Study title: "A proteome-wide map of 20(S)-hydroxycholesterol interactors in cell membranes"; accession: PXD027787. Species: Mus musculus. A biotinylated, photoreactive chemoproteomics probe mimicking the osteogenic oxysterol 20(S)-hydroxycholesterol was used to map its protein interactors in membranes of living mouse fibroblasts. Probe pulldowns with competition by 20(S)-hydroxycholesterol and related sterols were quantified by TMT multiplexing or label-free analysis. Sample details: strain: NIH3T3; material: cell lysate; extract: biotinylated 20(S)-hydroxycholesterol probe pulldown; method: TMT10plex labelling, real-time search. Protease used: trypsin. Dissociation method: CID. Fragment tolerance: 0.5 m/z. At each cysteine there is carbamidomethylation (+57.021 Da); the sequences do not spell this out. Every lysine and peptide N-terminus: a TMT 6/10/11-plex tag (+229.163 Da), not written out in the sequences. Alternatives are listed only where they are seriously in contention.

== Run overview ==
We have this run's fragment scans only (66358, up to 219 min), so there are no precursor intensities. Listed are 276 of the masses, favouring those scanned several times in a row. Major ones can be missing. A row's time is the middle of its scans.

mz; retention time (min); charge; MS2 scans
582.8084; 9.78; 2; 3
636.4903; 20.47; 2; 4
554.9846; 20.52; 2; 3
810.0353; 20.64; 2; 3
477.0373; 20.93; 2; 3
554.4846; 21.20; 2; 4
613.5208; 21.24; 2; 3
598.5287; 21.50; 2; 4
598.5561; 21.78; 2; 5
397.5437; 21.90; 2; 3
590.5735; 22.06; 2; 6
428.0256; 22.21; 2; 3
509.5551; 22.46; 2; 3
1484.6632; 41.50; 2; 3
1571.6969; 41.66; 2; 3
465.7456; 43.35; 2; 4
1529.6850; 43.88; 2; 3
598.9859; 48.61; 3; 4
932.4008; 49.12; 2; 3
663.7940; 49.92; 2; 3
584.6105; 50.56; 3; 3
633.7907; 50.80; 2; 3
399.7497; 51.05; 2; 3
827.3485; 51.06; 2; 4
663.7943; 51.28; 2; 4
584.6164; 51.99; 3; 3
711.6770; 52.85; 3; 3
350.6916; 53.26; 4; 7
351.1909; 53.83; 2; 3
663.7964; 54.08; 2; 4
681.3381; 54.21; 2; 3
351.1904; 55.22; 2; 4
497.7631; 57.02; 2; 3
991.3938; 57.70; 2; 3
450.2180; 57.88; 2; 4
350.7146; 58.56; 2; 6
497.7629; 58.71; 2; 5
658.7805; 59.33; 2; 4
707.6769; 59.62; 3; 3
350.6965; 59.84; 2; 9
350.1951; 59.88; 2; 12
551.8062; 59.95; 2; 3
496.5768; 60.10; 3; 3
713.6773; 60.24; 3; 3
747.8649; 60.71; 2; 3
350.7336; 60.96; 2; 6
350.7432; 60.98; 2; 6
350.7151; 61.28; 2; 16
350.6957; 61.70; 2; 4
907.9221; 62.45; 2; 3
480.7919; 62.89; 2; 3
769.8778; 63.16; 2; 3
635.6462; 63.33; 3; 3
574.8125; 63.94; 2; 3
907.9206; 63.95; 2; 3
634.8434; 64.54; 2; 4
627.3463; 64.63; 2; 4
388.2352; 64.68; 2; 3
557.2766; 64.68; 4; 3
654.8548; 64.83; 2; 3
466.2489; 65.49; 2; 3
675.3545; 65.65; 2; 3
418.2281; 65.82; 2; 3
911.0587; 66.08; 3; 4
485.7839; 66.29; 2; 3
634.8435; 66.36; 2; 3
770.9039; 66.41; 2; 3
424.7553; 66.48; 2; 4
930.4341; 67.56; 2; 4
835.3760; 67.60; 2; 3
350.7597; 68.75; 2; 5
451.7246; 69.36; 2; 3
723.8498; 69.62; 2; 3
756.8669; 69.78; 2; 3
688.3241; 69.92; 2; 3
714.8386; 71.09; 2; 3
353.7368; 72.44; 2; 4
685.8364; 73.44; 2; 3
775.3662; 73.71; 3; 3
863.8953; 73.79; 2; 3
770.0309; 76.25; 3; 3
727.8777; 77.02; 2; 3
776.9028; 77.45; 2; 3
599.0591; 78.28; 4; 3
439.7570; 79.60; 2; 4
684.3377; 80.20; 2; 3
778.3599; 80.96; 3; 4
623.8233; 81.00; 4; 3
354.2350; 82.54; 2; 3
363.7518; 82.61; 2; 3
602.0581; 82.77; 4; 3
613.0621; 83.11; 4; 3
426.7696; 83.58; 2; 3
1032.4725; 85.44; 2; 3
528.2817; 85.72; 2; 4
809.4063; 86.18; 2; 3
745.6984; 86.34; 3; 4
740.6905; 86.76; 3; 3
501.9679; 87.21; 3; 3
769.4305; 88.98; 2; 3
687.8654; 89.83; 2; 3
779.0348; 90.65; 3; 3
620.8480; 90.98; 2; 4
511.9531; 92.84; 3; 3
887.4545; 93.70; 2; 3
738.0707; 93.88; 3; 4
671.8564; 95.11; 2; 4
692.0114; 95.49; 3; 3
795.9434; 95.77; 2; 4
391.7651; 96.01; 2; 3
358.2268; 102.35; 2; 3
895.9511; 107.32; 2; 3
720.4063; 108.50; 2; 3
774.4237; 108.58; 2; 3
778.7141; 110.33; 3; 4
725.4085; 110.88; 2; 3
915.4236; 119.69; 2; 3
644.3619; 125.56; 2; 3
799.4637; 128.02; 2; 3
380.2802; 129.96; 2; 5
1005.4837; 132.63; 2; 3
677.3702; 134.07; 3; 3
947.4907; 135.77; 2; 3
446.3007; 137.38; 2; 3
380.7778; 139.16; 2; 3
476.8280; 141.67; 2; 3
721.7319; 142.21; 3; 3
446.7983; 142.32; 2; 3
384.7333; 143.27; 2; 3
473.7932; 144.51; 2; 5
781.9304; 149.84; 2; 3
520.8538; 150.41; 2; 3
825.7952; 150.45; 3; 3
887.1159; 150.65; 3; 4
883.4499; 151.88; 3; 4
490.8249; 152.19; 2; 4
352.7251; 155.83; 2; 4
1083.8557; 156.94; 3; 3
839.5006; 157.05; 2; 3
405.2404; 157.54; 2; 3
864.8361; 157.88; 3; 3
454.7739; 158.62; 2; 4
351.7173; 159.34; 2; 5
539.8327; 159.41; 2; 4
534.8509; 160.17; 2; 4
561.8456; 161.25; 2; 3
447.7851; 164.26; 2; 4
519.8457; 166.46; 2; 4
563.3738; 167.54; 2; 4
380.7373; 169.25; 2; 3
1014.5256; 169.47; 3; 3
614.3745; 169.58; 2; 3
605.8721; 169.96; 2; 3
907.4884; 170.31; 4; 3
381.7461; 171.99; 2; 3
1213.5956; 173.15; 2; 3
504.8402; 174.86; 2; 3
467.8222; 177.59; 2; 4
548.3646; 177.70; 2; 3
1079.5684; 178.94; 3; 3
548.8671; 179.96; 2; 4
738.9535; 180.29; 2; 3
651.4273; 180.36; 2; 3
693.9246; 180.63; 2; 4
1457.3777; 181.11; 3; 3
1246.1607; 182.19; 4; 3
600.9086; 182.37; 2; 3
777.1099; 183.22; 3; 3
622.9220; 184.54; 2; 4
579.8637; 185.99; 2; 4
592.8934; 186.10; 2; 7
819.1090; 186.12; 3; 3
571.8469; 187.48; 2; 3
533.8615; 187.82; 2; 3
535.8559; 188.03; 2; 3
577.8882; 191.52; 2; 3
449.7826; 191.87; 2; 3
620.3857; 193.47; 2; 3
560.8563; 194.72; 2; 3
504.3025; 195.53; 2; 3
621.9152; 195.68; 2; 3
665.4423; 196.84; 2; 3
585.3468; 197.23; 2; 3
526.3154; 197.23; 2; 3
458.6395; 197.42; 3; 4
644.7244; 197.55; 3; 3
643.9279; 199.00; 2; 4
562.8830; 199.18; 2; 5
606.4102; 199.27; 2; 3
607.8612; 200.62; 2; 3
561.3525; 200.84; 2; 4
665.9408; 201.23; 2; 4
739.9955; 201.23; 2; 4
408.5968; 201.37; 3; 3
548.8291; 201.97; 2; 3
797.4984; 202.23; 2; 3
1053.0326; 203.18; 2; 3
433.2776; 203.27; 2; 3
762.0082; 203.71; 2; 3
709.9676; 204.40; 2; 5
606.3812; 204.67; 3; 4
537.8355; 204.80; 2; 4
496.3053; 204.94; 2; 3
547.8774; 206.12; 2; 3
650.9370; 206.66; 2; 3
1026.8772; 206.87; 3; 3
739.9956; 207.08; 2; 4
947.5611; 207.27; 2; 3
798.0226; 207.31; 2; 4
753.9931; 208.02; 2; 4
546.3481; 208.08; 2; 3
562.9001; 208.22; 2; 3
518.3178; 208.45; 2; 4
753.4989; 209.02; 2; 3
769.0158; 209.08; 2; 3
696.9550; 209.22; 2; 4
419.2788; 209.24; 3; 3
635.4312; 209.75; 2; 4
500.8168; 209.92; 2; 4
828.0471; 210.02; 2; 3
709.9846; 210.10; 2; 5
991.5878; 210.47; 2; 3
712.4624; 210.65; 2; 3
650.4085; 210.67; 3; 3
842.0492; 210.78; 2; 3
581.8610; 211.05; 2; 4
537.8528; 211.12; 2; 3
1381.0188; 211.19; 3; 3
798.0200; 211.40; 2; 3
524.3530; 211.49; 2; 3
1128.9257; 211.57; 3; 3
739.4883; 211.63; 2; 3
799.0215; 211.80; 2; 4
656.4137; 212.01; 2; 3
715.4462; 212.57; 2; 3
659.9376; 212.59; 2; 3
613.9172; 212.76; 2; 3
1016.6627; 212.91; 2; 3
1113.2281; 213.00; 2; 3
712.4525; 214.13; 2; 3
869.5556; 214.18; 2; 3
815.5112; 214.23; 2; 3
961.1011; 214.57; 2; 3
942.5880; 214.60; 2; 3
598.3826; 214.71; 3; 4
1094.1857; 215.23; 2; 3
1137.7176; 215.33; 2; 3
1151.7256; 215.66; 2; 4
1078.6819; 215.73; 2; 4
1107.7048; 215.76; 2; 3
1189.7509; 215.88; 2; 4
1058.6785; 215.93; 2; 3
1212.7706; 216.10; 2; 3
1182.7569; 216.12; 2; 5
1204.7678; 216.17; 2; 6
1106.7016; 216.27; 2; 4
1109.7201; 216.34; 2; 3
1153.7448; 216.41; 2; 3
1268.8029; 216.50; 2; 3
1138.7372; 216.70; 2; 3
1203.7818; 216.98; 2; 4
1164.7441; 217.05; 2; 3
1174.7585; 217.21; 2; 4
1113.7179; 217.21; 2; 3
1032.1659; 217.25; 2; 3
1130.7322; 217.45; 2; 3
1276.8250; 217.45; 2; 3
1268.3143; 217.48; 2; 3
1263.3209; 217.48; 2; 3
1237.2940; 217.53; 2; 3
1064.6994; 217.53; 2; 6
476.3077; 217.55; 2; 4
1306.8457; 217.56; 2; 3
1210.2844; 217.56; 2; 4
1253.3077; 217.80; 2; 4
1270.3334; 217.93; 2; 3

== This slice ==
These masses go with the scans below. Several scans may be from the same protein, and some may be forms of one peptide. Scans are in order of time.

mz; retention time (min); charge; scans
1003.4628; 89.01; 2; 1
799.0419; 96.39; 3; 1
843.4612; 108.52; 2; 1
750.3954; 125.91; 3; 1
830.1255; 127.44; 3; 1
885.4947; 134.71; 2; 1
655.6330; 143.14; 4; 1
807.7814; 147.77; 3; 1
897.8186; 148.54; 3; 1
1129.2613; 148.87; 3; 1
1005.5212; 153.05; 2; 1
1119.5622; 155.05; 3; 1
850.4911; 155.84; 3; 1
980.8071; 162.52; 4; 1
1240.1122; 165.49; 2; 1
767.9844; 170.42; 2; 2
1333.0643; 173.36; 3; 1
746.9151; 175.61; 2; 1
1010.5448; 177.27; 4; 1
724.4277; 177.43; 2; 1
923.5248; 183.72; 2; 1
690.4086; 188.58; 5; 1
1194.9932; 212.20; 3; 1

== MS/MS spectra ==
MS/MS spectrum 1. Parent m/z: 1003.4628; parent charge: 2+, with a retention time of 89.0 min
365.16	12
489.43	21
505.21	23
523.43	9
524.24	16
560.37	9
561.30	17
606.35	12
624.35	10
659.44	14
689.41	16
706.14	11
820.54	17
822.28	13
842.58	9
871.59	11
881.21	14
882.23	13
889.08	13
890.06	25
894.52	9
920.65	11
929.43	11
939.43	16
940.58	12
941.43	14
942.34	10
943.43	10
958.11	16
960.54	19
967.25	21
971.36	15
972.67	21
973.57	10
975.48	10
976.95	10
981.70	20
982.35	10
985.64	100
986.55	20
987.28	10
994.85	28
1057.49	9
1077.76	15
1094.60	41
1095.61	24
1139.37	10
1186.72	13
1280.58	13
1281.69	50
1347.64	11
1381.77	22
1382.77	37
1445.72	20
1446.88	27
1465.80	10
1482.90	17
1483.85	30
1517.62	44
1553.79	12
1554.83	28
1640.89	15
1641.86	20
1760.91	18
Peptide: CESCYGAESEDIK
Chance of being right: 90%
From: Endoplasmic reticulum-Golgi intermediate compartment protein 3 (Ergic3, Q9CQE7)
Matched peaks:
| m/z | ion |
|---|---|
| 489.43 | y(2) |
| 606.35 | b(3) |
| 820.54 | y(5) |
| 929.43 | b(5) |
| 994.85 | precursor-H2O²⁺ |
| 1057.49 | b(7) |
| 1077.76 | y(8) |
| 1186.72 | b(8) |
| 1517.62 | b(11) |

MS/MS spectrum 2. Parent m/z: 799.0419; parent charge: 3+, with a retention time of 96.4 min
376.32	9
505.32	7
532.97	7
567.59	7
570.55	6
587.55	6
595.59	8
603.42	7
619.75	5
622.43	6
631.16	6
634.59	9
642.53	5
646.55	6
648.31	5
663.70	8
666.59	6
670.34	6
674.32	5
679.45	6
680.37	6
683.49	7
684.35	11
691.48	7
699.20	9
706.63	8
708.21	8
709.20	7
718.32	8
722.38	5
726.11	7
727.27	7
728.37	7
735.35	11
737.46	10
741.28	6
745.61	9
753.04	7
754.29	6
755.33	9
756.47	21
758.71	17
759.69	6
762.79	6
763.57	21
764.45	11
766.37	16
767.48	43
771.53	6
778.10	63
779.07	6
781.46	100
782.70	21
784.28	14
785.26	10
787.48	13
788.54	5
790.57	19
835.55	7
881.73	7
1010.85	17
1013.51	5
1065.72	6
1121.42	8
Peptide: TAFNTDQGSACSYEEEK
Chance of being right: 90%
From: Isoform 2 of Leukocyte surface antigen CD47 (Cd47, Q61735-2) (or a close relative)
Matched peaks:
| m/z | ion |
|---|---|
| 376.32 | y(1) |
| 505.32 | y(2) |
| 532.97 | b(8)²⁺ |
| 634.59 | y(3) |
| 663.70 | b(4) |
| 666.59 | y(9)²⁺ |
| 735.35 | b(12)²⁺ |
| 745.61 | y(4)-H2O |
| 763.57 | y(4) |
| 1010.85 | b(16)²⁺ |
| 1013.51 | y(6) |

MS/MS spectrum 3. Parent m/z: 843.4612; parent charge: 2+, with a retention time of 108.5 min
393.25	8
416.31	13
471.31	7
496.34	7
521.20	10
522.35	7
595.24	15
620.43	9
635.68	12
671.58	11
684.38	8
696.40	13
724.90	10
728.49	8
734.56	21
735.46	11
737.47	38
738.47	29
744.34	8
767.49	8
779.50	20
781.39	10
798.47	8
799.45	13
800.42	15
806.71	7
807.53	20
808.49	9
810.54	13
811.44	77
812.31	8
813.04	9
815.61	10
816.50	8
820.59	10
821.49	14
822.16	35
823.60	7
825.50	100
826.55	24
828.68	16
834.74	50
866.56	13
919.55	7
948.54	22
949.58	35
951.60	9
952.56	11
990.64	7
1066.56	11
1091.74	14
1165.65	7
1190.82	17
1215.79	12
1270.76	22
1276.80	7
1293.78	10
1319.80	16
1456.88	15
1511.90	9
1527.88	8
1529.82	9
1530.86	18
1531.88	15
Peptide: HEVTAVFAADAVAR
Chance of being right: 99%
From: 2-hydroxyacyl-CoA lyase 2 (Ilvbl, Q8BU33)
Matched peaks:
| m/z | ion |
|---|---|
| 416.31 | y(4) |
| 496.34 | b(2) |
| 595.24 | b(3) |
| 671.58 | b(11)²⁺ |
| 696.40 | b(4) |
| 767.49 | b(5) |
| 820.59 | y(8) |
| 834.74 | precursor-H2O²⁺ |
| 866.56 | b(6) |
| 919.55 | y(9) |
| 990.64 | y(10) |
| 1066.56 | b(8)-H2O |
| 1091.74 | y(11) |
| 1190.82 | y(12) |
| 1270.76 | b(10) |
| 1319.80 | y(13) |
| 1511.90 | b(13) |

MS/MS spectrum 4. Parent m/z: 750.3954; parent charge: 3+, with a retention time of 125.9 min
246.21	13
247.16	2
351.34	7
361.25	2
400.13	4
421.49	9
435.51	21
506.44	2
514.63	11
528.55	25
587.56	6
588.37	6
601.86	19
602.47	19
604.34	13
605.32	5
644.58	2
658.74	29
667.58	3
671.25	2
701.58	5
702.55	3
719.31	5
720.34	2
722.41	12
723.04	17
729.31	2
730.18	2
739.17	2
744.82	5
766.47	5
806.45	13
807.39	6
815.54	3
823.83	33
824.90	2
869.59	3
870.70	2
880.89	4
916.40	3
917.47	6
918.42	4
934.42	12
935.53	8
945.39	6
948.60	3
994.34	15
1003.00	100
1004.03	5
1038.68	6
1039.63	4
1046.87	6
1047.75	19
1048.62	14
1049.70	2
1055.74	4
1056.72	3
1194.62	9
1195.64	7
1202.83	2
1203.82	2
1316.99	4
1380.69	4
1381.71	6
Peptide: KNPAWFLQSDNEDAR
Chance of being right: 99%
From: Prolactin-2C2 (Prl2c2, P04095) (or a close relative)
Matched peaks:
| m/z | ion |
|---|---|
| 246.21 | y(2) |
| 361.25 | y(3) |
| 435.51 | b(4)²⁺ |
| 528.55 | b(5)²⁺ |
| 587.56 | b(1) |
| 601.86 | b(6)²⁺ |
| 604.34 | y(5) |
| 605.32 | y(5) M+1 |
| 658.74 | b(7)²⁺ |
| 701.58 | b(2) |
| 702.55 | b(2) M+1 |
| 719.31 | y(6) |
| 720.34 | y(6) M+1 |
| 722.41 | b(8)²⁺ |
| 806.45 | y(7) |
| 807.39 | y(7) M+1 |
| 823.83 | b(10)²⁺ |
| 869.59 | b(4) |
| 916.40 | y(8)-H2O |
| 917.47 | y(8)-NH3 |
| 918.42 | y(8)-NH3 M+1 |
| 934.42 | y(8) |
| 935.53 | y(8) M+1 |
| 1003.00 | b(13)²⁺ |
| 1055.74 | b(5) |
| 1056.72 | b(5) M+1 |
| 1194.62 | y(10) |
| 1195.64 | y(10) M+1 |
| 1202.83 | b(6) |
| 1380.69 | y(11) |

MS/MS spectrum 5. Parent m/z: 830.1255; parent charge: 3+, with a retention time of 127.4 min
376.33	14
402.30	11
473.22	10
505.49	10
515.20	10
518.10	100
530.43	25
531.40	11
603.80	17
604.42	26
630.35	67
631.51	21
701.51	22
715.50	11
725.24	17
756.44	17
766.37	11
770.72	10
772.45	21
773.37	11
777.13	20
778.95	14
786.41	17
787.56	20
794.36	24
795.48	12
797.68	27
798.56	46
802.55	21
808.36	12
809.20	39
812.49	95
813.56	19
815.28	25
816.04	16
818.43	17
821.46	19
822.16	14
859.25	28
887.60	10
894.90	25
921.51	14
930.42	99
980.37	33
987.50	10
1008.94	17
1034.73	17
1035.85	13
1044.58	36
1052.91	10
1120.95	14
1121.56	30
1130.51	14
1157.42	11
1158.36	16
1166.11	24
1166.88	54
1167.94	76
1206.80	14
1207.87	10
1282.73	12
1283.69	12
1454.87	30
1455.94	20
Peptide: GDLDAAGPNLEGDFKGPK
Chance of being right: 99%
From: AHNAK nucleoprotein (Ahnak, E9Q616)
Matched peaks:
| m/z | ion |
|---|---|
| 376.33 | y(1) |
| 402.30 | b(2) |
| 518.10 | y(5)²⁺ |
| 530.43 | y(3) |
| 531.40 | y(3) M+1 |
| 630.35 | b(4) |
| 631.51 | b(4) M+1 |
| 701.51 | b(5) |
| 725.24 | y(9)²⁺ |
| 772.45 | b(6) |
| 773.37 | b(6) M+1 |
| 859.25 | y(12)²⁺ |
| 887.60 | y(4) |
| 894.90 | y(13)²⁺ |
| 930.42 | y(14)²⁺ |
| 980.37 | b(15)²⁺ |
| 987.50 | y(15)²⁺ |
| 1008.94 | b(16)²⁺ |
| 1034.73 | y(5) |
| 1035.85 | y(5) M+1 |
| 1206.80 | y(7) |
| 1207.87 | y(7) M+1 |
| 1282.73 | b(11) |
| 1454.87 | b(13) |
| 1455.94 | b(13) M+1 |

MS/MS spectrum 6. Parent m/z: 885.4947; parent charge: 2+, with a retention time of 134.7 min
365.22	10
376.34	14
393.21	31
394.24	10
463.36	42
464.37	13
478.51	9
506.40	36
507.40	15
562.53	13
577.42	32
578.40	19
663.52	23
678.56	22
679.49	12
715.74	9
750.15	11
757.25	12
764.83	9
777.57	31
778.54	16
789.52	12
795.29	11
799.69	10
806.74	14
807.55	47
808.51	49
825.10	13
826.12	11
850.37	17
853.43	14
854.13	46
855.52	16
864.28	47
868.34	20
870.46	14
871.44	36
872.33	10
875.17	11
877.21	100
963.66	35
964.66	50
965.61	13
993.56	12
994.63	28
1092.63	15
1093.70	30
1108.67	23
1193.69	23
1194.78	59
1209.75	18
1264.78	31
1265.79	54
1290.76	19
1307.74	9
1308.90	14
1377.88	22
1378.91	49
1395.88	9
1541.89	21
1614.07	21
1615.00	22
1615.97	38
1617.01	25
Peptide: YLATEWNTVSK
Chance of being right: 99%
From: Lysophosphatidic acid receptor 1 (Lpar1, P61793)
Matched peaks:
| m/z | ion |
|---|---|
| 365.22 | a(1) |
| 376.34 | y(1) |
| 393.21 | b(1) |
| 394.24 | b(1) M+1 |
| 463.36 | y(2) |
| 464.37 | y(2) M+1 |
| 478.51 | a(2) |
| 506.40 | b(2) |
| 507.40 | b(2) M+1 |
| 562.53 | y(3) |
| 577.42 | b(3) |
| 663.52 | y(4) |
| 678.56 | b(4) |
| 679.49 | b(4) M+1 |
| 777.57 | y(5) |
| 778.54 | y(5) M+1 |
| 789.52 | b(5)-H2O |
| 807.55 | b(5) |
| 963.66 | y(6) |
| 993.56 | b(6) |
| 1092.63 | y(7) |
| 1193.69 | y(8) |
| 1264.78 | y(9) |
| 1290.76 | b(9)-NH3 |
| 1307.74 | b(9) |
| 1377.88 | y(10) |

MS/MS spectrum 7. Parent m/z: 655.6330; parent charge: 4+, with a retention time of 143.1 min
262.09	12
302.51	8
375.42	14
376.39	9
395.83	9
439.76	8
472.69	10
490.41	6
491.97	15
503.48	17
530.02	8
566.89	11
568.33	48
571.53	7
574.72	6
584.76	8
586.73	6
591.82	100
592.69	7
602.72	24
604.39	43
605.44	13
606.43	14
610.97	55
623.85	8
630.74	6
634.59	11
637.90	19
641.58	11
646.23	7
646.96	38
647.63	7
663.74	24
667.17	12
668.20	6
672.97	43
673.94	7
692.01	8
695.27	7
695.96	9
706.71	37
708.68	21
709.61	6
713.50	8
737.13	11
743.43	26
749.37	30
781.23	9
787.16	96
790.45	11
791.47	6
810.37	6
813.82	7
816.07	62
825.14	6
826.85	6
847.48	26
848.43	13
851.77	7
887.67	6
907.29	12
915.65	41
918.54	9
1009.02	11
Peptide: HKVPVIALVGNDAGWTQISR
Chance of being right: 99%
From: 2-hydroxyacyl-CoA lyase 2 (Ilvbl, Q8BU33)
Matched peaks:
| m/z | ion |
|---|---|
| 262.09 | y(2) |
| 375.42 | y(3) |
| 395.83 | y(6)²⁺ |
| 491.97 | b(10)³⁺ |
| 503.48 | y(4) |
| 566.89 | b(6)²⁺ |
| 568.33 | b(12)³⁺ |
| 591.82 | b(13)³⁺ |
| 602.72 | b(7)²⁺ or y(11)²⁺ |
| 604.39 | y(5) |
| 605.44 | y(5) M+1 |
| 610.97 | b(14)³⁺ |
| 672.97 | b(15)³⁺ |
| 706.71 | b(16)³⁺ or b(2)-H2O |
| 737.13 | b(10)²⁺ |
| 749.37 | b(17)³⁺ |
| 787.16 | b(18)³⁺ |
| 790.45 | y(6) |
| 791.47 | y(6) M+1 |
| 816.07 | b(19)³⁺ |
| 847.48 | y(7) |
| 848.43 | y(7) M+1 |
| 851.77 | b(12)²⁺ |
| 915.65 | b(14)²⁺ |
| 918.54 | y(8) |
| 1009.02 | b(15)²⁺ |

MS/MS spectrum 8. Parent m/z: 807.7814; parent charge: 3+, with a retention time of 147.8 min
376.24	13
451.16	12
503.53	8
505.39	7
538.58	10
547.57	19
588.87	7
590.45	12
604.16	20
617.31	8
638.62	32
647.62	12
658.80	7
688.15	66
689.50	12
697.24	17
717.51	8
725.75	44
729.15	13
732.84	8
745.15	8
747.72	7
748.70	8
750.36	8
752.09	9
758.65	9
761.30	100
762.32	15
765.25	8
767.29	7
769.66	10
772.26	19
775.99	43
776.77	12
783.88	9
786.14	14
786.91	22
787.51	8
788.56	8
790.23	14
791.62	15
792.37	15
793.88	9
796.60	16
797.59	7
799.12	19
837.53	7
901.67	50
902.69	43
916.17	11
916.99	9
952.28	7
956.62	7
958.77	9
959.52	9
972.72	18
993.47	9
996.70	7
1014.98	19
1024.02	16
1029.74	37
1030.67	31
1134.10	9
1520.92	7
Peptide: M[+15.9949]SGIDATTALSVGAPDVTLK
Chance of being right: 90%
From: AHNAK nucleoprotein (Ahnak, E9Q616)
Matched peaks:
| m/z | ion |
|---|---|
| 376.24 | y(1) |
| 547.57 | b(9)²⁺ |
| 590.45 | y(3) |
| 604.16 | b(10)²⁺ |
| 638.62 | b(11)-H2O²⁺ |
| 647.62 | b(11)²⁺ |
| 688.15 | b(12)-H2O²⁺ |
| 689.50 | y(4) |
| 697.24 | b(12)²⁺ |
| 725.75 | b(13)²⁺ |
| 752.09 | b(14)-H2O²⁺ |
| 761.30 | b(14)²⁺ |
| 787.51 | y(5)-NH3 |
| 901.67 | y(6) |
| 972.72 | y(7) |
| 1024.02 | b(19)²⁺ |
| 1029.74 | y(8) |
| 1520.92 | b(14) |

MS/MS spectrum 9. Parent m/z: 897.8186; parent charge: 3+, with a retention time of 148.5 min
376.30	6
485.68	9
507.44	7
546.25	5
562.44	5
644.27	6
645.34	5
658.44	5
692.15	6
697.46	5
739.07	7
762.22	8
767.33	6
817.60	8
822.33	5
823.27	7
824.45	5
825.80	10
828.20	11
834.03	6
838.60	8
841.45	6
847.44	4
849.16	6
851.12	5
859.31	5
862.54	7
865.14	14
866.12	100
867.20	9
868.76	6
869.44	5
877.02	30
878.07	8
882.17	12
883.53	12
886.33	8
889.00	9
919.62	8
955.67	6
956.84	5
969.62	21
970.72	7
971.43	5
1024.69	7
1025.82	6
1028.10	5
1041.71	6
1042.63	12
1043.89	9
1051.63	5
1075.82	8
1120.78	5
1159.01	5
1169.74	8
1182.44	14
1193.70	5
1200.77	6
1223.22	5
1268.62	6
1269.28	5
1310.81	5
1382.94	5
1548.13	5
Peptide: VPDVDISSPGINVEAPDIHMK
Chance of being right: 99%
From: AHNAK nucleoprotein (Ahnak, E9Q616)
Matched peaks:
| m/z | ion |
|---|---|
| 376.30 | y(1) |
| 485.68 | y(6)²⁺ |
| 507.44 | y(2) |
| 692.15 | y(10)²⁺ |
| 762.22 | b(13)²⁺ |
| 817.60 | b(14)-H2O²⁺ |
| 825.80 | y(13)²⁺ |
| 955.67 | b(7) |
| 969.62 | y(6) |
| 970.72 | y(6) M+1 |
| 1042.63 | b(8) |
| 1169.74 | y(8) |
| 1182.44 | y(20)²⁺ |
| 1268.62 | y(9) |
| 1382.94 | y(10) |

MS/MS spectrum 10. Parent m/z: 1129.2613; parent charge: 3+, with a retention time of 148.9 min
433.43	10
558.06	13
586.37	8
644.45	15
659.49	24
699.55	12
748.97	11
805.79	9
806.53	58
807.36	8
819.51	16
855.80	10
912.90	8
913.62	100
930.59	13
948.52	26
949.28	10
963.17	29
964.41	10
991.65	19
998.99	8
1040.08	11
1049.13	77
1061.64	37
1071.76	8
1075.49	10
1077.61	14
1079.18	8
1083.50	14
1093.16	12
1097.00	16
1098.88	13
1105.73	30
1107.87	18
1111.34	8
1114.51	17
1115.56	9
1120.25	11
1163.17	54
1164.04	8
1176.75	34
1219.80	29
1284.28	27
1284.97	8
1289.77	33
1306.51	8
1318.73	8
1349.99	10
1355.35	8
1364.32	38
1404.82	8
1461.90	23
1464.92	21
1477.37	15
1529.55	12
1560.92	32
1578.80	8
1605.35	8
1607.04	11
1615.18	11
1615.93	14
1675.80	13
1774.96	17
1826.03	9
Peptide: VEGELKGPEVDVDVGDIDIECPEGK
Chance of being right: 99%
From: AHNAK nucleoprotein (Ahnak, E9Q616)
Matched peaks:
| m/z | ion |
|---|---|
| 433.43 | y(2) |
| 558.06 | b(6)²⁺ |
| 586.37 | b(7)²⁺ |
| 644.45 | b(4) |
| 659.49 | y(4) |
| 699.55 | b(9)²⁺ |
| 748.97 | b(10)²⁺ |
| 806.53 | b(11)²⁺ |
| 819.51 | y(5) |
| 913.62 | b(13)²⁺ |
| 930.59 | y(6)-H2O |
| 948.52 | y(6) |
| 963.17 | b(14)²⁺ |
| 991.65 | b(15)²⁺ |
| 1049.13 | b(16)²⁺ |
| 1061.64 | y(7) |
| 1105.73 | b(17)²⁺ |
| 1163.17 | b(18)²⁺ |
| 1176.75 | y(8) |
| 1219.80 | b(19)²⁺ |
| 1284.28 | b(20)²⁺ |
| 1289.77 | y(9) |
| 1306.51 | y(20)-H2O²⁺ |
| 1355.35 | b(21)-H2O²⁺ |
| 1364.32 | b(21)²⁺ |
| 1404.82 | y(10) |
| 1461.90 | y(11) |
| 1464.92 | y(23)²⁺ |
| 1477.37 | b(23)²⁺ |
| 1529.55 | y(24)²⁺ |
| 1560.92 | y(12) |
| 1675.80 | y(13) |
| 1774.96 | y(14) |
| 1826.03 | b(13) |

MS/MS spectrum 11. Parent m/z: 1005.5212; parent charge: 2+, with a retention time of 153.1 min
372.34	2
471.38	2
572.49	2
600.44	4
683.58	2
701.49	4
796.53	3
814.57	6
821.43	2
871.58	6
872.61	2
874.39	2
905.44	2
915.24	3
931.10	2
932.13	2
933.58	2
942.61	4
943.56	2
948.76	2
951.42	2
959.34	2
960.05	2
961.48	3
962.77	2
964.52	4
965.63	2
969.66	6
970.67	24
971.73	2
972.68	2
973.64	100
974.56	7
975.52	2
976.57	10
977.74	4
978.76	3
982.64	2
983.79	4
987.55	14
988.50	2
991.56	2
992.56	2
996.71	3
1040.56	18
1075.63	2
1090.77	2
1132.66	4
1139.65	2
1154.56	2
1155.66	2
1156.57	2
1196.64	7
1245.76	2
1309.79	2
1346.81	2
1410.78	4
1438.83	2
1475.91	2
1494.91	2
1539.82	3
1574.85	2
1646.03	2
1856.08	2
Peptide: AAVETLGVPCFLGGM[+15.9949]SR
Chance of being right: 99%
From: 2-hydroxyacyl-CoA lyase 2 (Ilvbl, Q8BU33)
Matched peaks:
| m/z | ion |
|---|---|
| 372.34 | b(2) |
| 471.38 | b(3) |
| 600.44 | b(4) |
| 701.49 | b(5) |
| 796.53 | b(6)-H2O |
| 814.57 | b(6) |
| 871.58 | b(7) |
| 872.61 | b(7) M+1 |
| 942.61 | a(8) |
| 970.67 | b(8) |
| 971.73 | b(8) M+1 |
| 996.71 | precursor-H2O²⁺ |
| 1040.56 | y(9) |
| 1196.64 | y(11) |
| 1309.79 | y(12) |
| 1346.81 | a(11) |
| 1410.78 | y(13) |
| 1539.82 | y(14) |

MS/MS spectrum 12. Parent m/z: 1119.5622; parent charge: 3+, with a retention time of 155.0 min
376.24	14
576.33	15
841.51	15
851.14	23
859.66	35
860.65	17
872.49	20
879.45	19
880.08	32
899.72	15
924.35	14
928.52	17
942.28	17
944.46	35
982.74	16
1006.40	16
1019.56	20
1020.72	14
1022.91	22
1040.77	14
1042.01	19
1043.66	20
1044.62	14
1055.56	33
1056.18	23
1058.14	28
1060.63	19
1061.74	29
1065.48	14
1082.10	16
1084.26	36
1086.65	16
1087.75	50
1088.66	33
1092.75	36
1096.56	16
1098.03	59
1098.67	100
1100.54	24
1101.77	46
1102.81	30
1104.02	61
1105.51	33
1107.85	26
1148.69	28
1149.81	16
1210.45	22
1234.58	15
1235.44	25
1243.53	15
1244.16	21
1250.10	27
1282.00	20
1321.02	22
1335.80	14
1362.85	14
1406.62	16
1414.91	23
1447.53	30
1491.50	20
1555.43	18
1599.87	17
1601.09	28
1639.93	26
Peptide: GDINIEGPSMNIEGPELNVECPEGSLK
Chance of being right: 90%
From: AHNAK nucleoprotein (Ahnak, E9Q616)
Matched peaks:
| m/z | ion |
|---|---|
| 376.24 | y(1) |
| 576.33 | y(3) |
| 841.51 | y(6)-H2O |
| 851.14 | y(13)²⁺ |
| 859.66 | y(6) |
| 860.65 | y(6) M+1 |
| 879.45 | y(14)²⁺ |
| 928.52 | b(7) |
| 942.28 | b(16)²⁺ |
| 944.46 | y(15)²⁺ |
| 1019.56 | y(7) |
| 1020.72 | y(7) M+1 |
| 1055.56 | b(18)²⁺ |
| 1105.51 | b(19)²⁺ |
| 1148.69 | y(8) |
| 1149.81 | y(8) M+1 |
| 1243.53 | b(10) or y(21)²⁺ |
| 1362.85 | b(23)²⁺ |
| 1491.50 | b(26)²⁺ |
| 1599.87 | b(13) |

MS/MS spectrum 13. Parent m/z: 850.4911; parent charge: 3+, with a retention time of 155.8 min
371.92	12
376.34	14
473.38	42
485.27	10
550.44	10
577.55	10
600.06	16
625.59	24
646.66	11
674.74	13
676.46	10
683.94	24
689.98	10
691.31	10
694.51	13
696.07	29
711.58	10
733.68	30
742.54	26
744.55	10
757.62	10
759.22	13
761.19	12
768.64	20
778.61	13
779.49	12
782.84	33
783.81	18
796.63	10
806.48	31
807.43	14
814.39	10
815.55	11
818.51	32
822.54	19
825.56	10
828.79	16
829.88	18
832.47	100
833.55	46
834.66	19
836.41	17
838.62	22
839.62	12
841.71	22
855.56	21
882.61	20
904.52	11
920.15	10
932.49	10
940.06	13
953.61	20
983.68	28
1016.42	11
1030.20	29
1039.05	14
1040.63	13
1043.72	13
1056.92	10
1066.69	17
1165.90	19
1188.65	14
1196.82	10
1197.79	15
Peptide: AALWALQGGTSVVIANGTHPK
Chance of being right: 99%
From: Delta-1-pyrroline-5-carboxylate synthase (Aldh18a1, Q9Z110)
Matched peaks:
| m/z | ion |
|---|---|
| 376.34 | y(1) |
| 473.38 | y(2) |
| 485.27 | b(3) or y(12)³⁺ |
| 600.06 | b(10)²⁺ |
| 676.46 | y(11)²⁺ |
| 694.51 | y(4)-NH3 |
| 711.58 | y(4) |
| 733.68 | b(13)-H2O²⁺ |
| 742.54 | b(5) |
| 768.64 | y(5) |
| 855.56 | b(6) |
| 882.61 | y(6) |
| 904.52 | y(16)²⁺ |
| 920.15 | b(17)²⁺ |
| 940.06 | y(17)²⁺ |
| 953.61 | y(7) |
| 983.68 | b(7) |
| 1040.63 | b(8) |
| 1066.69 | y(8) |
| 1165.90 | y(9) |

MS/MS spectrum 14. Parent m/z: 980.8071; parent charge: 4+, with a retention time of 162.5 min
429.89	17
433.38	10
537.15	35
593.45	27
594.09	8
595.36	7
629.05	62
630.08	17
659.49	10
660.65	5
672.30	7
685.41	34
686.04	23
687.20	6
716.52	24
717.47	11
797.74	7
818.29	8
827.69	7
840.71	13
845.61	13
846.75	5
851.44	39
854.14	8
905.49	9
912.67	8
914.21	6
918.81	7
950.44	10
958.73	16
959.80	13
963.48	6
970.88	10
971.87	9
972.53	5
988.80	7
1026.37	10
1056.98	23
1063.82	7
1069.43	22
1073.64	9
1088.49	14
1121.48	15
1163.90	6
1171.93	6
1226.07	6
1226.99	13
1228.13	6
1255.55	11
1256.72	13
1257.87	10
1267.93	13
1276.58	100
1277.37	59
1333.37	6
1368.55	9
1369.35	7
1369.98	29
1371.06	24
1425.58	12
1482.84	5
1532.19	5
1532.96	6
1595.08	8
Peptide: VKGDVDLALPNVEGDLKGPEIDIEGPEGK
Chance of being right: 99%
From: AHNAK nucleoprotein (Ahnak, E9Q616)
Matched peaks:
| m/z | ion |
|---|---|
| 429.89 | b(4)²⁺ |
| 433.38 | y(2) |
| 537.15 | b(6)²⁺ |
| 593.45 | b(7)²⁺ |
| 629.05 | b(8)²⁺ |
| 659.49 | y(4) |
| 660.65 | y(4) M+1 |
| 685.41 | b(9)²⁺ |
| 716.52 | y(5) |
| 717.47 | y(5) M+1 |
| 827.69 | y(6)-H2O |
| 840.71 | b(12)²⁺ or b(4)-H2O |
| 845.61 | y(6) |
| 846.75 | y(6) M+1 |
| 851.44 | y(20)³⁺ |
| 912.67 | y(22)³⁺ or b(20)³⁺ |
| 914.21 | y(13)²⁺ |
| 958.73 | y(7) |
| 959.80 | y(7) M+1 |
| 970.88 | y(14)²⁺ |
| 1026.37 | b(23)³⁺ |
| 1056.98 | y(16)²⁺ |
| 1069.43 | b(24)³⁺ |
| 1073.64 | y(8) |
| 1121.48 | y(17)²⁺ |
| 1256.72 | b(8) |
| 1257.87 | b(8) M+1 |
| 1276.58 | y(20)²⁺ |
| 1368.55 | y(22)²⁺ |
| 1369.98 | b(9) |
| 1371.06 | b(9) M+1 |
| 1532.19 | y(25)²⁺ |

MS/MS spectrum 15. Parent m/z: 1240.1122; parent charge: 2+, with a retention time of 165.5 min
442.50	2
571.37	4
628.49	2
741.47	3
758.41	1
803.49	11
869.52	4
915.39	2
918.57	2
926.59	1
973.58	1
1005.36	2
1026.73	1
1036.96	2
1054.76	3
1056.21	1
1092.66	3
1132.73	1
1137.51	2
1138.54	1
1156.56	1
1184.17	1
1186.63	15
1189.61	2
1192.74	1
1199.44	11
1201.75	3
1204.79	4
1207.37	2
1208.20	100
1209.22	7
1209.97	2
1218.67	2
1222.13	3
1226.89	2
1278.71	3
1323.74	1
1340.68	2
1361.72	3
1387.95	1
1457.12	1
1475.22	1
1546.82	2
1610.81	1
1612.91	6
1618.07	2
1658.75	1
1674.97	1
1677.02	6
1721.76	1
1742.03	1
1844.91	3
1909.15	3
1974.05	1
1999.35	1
Peptide: LVEGLQGQM[+15.9949]WSSDWAEELR
Chance of being right: 99%
From: 2-hydroxyacyl-CoA lyase 2 (Ilvbl, Q8BU33)
Matched peaks:
| m/z | ion |
|---|---|
| 571.37 | b(3) |
| 628.49 | b(4) |
| 741.47 | b(5) |
| 803.49 | y(6) |
| 869.52 | b(6) |
| 918.57 | y(7) |
| 1054.76 | b(8) |
| 1092.66 | y(9) |
| 1201.75 | b(9) |
| 1278.71 | y(10) |
| 1677.02 | b(13) |
| 1844.91 | b(14)-H2O |
| 1909.15 | y(16) |

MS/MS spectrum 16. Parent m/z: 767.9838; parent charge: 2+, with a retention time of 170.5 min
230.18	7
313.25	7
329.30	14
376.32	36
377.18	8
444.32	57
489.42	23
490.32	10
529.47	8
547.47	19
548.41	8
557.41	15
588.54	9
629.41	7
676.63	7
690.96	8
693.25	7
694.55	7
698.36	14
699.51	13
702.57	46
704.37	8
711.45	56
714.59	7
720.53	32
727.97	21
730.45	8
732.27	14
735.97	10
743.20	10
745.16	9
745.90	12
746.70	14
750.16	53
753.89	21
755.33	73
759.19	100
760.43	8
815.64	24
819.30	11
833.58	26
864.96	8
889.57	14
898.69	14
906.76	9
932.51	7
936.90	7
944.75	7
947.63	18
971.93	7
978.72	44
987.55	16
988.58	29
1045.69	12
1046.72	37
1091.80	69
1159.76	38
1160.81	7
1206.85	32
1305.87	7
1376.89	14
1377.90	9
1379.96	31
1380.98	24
Peptide: VDIYLNVLK
Chance of being right: 99%
From: Prolactin-2C2 (Prl2c2, P04095) (or a close relative)
Matched peaks:
| m/z | ion |
|---|---|
| 329.30 | b(1) |
| 376.32 | y(1) |
| 377.18 | y(1) M+1 |
| 444.32 | b(2) |
| 489.42 | y(2) |
| 490.32 | y(2) M+1 |
| 529.47 | a(3) |
| 557.41 | b(3) |
| 588.54 | y(3) |
| 702.57 | y(4) |
| 720.53 | b(4) |
| 759.19 | precursor-H2O²⁺ |
| 815.64 | y(5) |
| 833.58 | b(5) |
| 947.63 | b(6) |
| 978.72 | y(6) |
| 1046.72 | b(7) |
| 1091.80 | y(7) |
| 1159.76 | b(8) |
| 1160.81 | b(8) M+1 |
| 1206.85 | y(8) |

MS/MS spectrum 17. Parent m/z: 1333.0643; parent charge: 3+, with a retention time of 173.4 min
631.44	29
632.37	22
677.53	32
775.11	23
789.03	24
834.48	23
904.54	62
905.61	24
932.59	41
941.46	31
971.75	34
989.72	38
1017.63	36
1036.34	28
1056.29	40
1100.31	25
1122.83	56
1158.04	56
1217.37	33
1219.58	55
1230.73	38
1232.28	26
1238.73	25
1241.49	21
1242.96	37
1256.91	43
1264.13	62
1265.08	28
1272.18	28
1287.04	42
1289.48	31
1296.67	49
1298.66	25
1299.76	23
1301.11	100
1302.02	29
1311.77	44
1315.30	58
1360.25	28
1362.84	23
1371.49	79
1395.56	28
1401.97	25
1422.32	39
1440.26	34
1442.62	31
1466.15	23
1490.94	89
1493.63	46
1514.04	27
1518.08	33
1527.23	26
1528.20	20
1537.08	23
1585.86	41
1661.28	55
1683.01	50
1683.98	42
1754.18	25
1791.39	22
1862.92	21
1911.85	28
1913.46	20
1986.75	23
Peptide: QGFDLNIPGGEIDTSLKAPDVDVSVAGPDAALK
Chance of being right: 90%
From: AHNAK nucleoprotein (Ahnak, E9Q616)
Matched peaks:
| m/z | ion |
|---|---|
| 631.44 | y(4) |
| 677.53 | b(4) |
| 904.54 | b(6) |
| 905.61 | b(6) M+1 |
| 971.75 | y(8) |
| 1017.63 | b(7) |
| 1056.29 | y(17)²⁺ |
| 1122.83 | b(17)²⁺ |
| 1158.04 | b(18)²⁺ or y(10) |
| 1238.73 | y(11)-H2O |
| 1256.91 | y(11) |
| 1264.13 | y(21)²⁺ or b(20)²⁺ |
| 1371.49 | b(22)²⁺ |
| 1442.62 | y(25)²⁺ |
| 1490.94 | y(26)²⁺ |
| 1514.04 | b(25)²⁺ |
| 1585.86 | y(14) or b(13) |
| 1661.28 | y(29)²⁺ |
| 1683.01 | y(15) |
| 1754.18 | y(16) |

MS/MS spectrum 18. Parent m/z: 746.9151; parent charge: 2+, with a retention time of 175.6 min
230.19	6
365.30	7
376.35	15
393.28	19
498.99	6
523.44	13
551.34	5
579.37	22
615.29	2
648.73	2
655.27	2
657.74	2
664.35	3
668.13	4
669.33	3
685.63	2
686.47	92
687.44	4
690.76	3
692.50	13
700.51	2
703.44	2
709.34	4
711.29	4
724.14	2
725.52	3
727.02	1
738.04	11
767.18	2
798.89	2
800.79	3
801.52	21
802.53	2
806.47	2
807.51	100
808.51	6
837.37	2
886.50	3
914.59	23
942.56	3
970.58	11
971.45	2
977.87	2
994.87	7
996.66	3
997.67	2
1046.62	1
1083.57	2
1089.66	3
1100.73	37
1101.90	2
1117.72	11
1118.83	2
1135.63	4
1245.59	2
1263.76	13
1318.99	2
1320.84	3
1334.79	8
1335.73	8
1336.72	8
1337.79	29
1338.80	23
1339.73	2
Peptide: YWLDYFK
Chance of being right: 99%
From: Neutral cholesterol ester hydrolase 1 (Nceh1, Q8BLF1)
Matched peaks:
| m/z | ion |
|---|---|
| 365.30 | a(1) |
| 376.35 | y(1) |
| 393.28 | b(1) |
| 523.44 | y(2) |
| 579.37 | b(2) |
| 664.35 | a(3) |
| 686.47 | y(3) |
| 687.44 | y(3) M+1 |
| 692.50 | b(3) |
| 738.04 | precursor-H2O²⁺ |
| 801.52 | y(4) |
| 802.53 | y(4) M+1 |
| 807.51 | b(4) |
| 808.51 | b(4) M+1 |
| 914.59 | y(5) |
| 942.56 | a(5) |
| 970.58 | b(5) |
| 971.45 | b(5) M+1 |
| 1089.66 | a(6) |
| 1100.73 | y(6) |
| 1101.90 | y(6) M+1 |
| 1117.72 | b(6) |
| 1118.83 | b(6) M+1 |

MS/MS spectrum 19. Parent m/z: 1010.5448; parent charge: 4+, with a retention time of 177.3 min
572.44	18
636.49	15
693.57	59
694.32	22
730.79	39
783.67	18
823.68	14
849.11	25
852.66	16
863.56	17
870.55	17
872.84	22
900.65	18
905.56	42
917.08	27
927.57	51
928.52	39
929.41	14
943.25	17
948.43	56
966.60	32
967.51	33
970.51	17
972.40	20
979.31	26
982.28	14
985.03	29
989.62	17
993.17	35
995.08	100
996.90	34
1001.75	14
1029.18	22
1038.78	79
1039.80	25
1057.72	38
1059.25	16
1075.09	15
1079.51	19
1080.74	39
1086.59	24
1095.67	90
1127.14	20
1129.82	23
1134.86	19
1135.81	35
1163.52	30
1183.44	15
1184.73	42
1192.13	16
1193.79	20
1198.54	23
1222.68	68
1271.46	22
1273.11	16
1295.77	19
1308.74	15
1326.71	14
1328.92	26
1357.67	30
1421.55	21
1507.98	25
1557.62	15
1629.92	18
Peptide: NRDDLLLNSDIFWKPQEAVQGDVGSFM[+15.9949]IK
Chance of being right: 90%
From: 2-hydroxyacyl-CoA lyase 2 (Ilvbl, Q8BU33)
Matched peaks:
| m/z | ion |
|---|---|
| 636.49 | y(3) |
| 693.57 | b(10)²⁺ |
| 783.67 | y(4) |
| 823.68 | b(12)²⁺ |
| 870.55 | y(5) |
| 905.56 | b(19)³⁺ |
| 927.57 | y(6) |
| 1134.86 | b(15)-H2O²⁺ |
| 1198.54 | y(9) |
| 1271.46 | y(18)²⁺ |
| 1308.74 | y(10)-H2O |
| 1326.71 | y(10) |
| 1357.67 | b(19)²⁺ |
| 1421.55 | b(20)²⁺ |

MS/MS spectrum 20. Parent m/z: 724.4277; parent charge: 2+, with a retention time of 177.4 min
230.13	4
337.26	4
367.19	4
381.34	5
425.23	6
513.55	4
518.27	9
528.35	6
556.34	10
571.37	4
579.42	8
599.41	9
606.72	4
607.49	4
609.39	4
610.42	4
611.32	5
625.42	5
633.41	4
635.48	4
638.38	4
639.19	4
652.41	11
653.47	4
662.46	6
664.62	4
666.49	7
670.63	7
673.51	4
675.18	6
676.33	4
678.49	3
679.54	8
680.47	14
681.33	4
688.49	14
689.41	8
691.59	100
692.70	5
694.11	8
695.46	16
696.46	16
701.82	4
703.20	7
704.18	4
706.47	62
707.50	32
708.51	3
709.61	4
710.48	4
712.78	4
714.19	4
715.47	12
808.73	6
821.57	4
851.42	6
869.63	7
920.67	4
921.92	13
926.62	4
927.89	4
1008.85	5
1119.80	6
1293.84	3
Peptide: VAQVLEGFISR
Chance of being right: 99%
From: DNA-directed RNA polymerase, mitochondrial (Polrmt, Q8BKF1)
Matched peaks:
| m/z | ion |
|---|---|
| 528.35 | b(3) |
| 579.42 | y(5) |
| 599.41 | a(4) |
| 609.39 | b(4)-H2O |
| 715.47 | precursor-H2O²⁺ |
| 821.57 | y(7) |
| 869.63 | b(6) |
| 920.67 | y(8) |
| 926.62 | b(7) |
| 1119.80 | y(10) |

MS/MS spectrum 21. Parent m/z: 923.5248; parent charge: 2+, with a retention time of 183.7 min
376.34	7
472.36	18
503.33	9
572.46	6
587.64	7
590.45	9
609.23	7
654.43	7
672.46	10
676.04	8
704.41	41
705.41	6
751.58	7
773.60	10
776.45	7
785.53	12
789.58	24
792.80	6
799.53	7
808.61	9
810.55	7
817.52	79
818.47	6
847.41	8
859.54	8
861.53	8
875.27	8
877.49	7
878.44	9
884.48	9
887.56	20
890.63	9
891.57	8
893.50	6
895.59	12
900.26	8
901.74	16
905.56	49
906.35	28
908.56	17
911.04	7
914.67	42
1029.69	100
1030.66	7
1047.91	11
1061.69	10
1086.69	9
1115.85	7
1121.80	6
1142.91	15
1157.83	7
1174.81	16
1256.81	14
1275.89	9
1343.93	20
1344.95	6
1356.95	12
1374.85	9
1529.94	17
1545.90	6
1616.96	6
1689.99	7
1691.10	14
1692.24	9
Peptide: SWSNIPFITVPLSR
Chance of being right: 99%
From: Delta-1-pyrroline-5-carboxylate synthase (Aldh18a1, Q9Z110)
Matched peaks:
| m/z | ion |
|---|---|
| 472.36 | y(4) |
| 503.33 | b(2) |
| 572.46 | b(3)-H2O |
| 590.45 | b(3) |
| 654.43 | y(6)-H2O |
| 672.46 | y(6) |
| 704.41 | b(4) |
| 705.41 | b(4) M+1 |
| 785.53 | y(7) |
| 789.58 | a(5) |
| 799.53 | b(5)-H2O |
| 817.52 | b(5) |
| 818.47 | b(5) M+1 |
| 914.67 | precursor-H2O²⁺ |
| 1029.69 | y(9) |
| 1030.66 | y(9) M+1 |
| 1061.69 | b(7) |
| 1142.91 | y(10) |
| 1157.83 | b(8)-NH3 |
| 1174.81 | b(8) |
| 1256.81 | y(11) |
| 1275.89 | b(9) |
| 1343.93 | y(12) |
| 1344.95 | y(12) M+1 |
| 1374.85 | b(10) |
| 1529.94 | y(13) |

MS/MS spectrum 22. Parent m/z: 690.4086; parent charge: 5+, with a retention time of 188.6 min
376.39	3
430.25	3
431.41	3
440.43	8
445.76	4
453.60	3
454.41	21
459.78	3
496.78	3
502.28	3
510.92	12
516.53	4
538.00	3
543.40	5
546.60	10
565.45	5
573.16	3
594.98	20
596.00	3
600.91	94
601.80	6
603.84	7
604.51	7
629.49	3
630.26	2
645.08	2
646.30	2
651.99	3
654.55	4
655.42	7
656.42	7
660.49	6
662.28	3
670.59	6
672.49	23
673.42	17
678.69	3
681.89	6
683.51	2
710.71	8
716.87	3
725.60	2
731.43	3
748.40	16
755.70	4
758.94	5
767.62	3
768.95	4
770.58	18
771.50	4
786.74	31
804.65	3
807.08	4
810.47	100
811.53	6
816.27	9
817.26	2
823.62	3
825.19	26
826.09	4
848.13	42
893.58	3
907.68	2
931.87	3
Peptide: AEIINHLADLLTDQREEILLANKK
Chance of being right: 99%
From: Delta-1-pyrroline-5-carboxylate synthase (Aldh18a1, Q9Z110)
Matched peaks:
| m/z | ion |
|---|---|
| 376.39 | y(1) |
| 430.25 | b(2) |
| 454.41 | b(6)²⁺ |
| 510.92 | b(7)²⁺ |
| 543.40 | b(3) |
| 546.60 | b(8)²⁺ |
| 748.40 | y(15)³⁺ |
| 770.58 | b(5) |
| 771.50 | b(5) M+1 |
| 786.74 | y(16)³⁺ |
| 810.47 | y(17)³⁺ |
| 825.19 | b(13)²⁺ |
| 848.13 | y(18)³⁺ |

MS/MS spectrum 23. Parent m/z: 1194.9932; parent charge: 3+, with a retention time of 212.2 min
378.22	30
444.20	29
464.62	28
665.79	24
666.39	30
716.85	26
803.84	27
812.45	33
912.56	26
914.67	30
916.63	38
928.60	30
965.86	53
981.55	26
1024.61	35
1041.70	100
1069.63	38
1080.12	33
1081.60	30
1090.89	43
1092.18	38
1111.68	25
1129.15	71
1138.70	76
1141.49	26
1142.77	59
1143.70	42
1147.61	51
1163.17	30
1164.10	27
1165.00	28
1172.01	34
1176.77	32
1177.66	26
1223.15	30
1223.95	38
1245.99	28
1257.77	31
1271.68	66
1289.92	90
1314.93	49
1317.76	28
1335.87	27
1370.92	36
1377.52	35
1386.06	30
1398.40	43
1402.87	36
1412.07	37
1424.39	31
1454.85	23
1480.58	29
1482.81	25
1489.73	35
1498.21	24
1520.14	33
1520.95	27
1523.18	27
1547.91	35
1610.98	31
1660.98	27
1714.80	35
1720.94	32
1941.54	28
Peptide: DGSIPLPAEILAGGCAGGSQ[+0.9840]VIFTNPLEIVK
Chance of being right: 55%
Other contenders: DGSIPLPAEILAGGCAGGSQVIFTNPLEIVK as its M+1 isotope (25%)
From: Electrogenic aspartate/glutamate antiporter SLC25A12, mitochondrial (Slc25a12, Q8BH59), if the peptide is right
Matched peaks under the best match:
| m/z | ion |
|---|---|
| 464.62 | y(6)²⁺ |
| 812.45 | b(6) |
| 916.63 | y(15)²⁺ |
| 1041.70 | y(7) |
| 1090.89 | b(21)²⁺ |
| 1138.70 | b(22)-H2O²⁺ |
| 1142.77 | y(8) |
| 1143.70 | y(8) M+1 |
| 1147.61 | b(22)²⁺ |
| 1271.68 | b(24)²⁺ |
| 1289.92 | y(9) |
| 1317.76 | b(11)-H2O |
| 1335.87 | b(11) |
| 1377.52 | b(26)²⁺ |
| 1402.87 | y(10) |
| 1498.21 | b(28)²⁺ |
| 1547.91 | y(28)²⁺ |

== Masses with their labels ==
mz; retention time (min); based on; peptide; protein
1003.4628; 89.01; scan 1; CESCYGAESEDIK; Ergic3
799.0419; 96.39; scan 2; TAFNTDQGSACSYEEEK; Cd47 (or a close relative)
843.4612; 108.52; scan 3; HEVTAVFAADAVAR; Ilvbl
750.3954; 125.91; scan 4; KNPAWFLQSDNEDAR; Prl2c2 (or a close relative)
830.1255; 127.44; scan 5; GDLDAAGPNLEGDFKGPK; Ahnak
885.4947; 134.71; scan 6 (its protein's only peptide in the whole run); YLATEWNTVSK; Lpar1 (rests on one peptide)
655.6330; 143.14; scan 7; HKVPVIALVGNDAGWTQISR; Ilvbl
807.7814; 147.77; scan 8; M[+15.9949]SGIDATTALSVGAPDVTLK; Ahnak
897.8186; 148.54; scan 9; VPDVDISSPGINVEAPDIHMK; Ahnak
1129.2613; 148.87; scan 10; VEGELKGPEVDVDVGDIDIECPEGK; Ahnak
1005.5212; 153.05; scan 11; AAVETLGVPCFLGGM[+15.9949]SR; Ilvbl
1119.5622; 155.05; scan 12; GDINIEGPSMNIEGPELNVECPEGSLK; Ahnak
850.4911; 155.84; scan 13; AALWALQGGTSVVIANGTHPK; Aldh18a1
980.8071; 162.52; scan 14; VKGDVDLALPNVEGDLKGPEIDIEGPEGK; Ahnak
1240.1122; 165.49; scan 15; LVEGLQGQM[+15.9949]WSSDWAEELR; Ilvbl
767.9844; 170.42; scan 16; VDIYLNVLK; Prl2c2 (or a close relative)
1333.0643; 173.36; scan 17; QGFDLNIPGGEIDTSLKAPDVDVSVAGPDAALK; Ahnak
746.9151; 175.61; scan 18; YWLDYFK; Nceh1
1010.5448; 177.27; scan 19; NRDDLLLNSDIFWKPQEAVQGDVGSFM[+15.9949]IK; Ilvbl
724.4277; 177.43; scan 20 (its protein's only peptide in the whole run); VAQVLEGFISR; Polrmt (rests on one peptide)
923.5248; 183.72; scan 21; SWSNIPFITVPLSR; Aldh18a1
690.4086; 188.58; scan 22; AEIINHLADLLTDQREEILLANKK; Aldh18a1
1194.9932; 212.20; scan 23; DGSIPLPAEILAGGCAGGSQ[+0.9840]VIFTNPLEIVK (uncertain); Slc25a12, if the peptide is right

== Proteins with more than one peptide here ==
- Scans 3, 7, 11, 15 and 19: 5 peptides of 2-hydroxyacyl-CoA lyase 2 (Ilvbl, Q8BU33). These scans cover residues 97-110, 306-322, 376-423 and 537-556 of its 632 residues.
- Scans 4 and 16: 2 peptides of Prolactin-2C2 (Prl2c2, P04095). These scans cover residues 175-189 and 207-215 of its 224 residues. Each could also come from a close relative.
- Scans 5, 8, 9, 10, 12, 14 and 17: 7 peptides of AHNAK nucleoprotein (Ahnak, E9Q616). These scans cover residues 1723-1747, 3159-3176, 3229-3255, 4251-4279, 4820-4852, 4899-4919 and 5127-5146 of its 5656 residues.
- Scans 13, 21 and 22: 3 peptides of Delta-1-pyrroline-5-carboxylate synthase (Aldh18a1, Q9Z110). These scans cover residues 42-55, 314-334 and 386-409 of its 795 residues.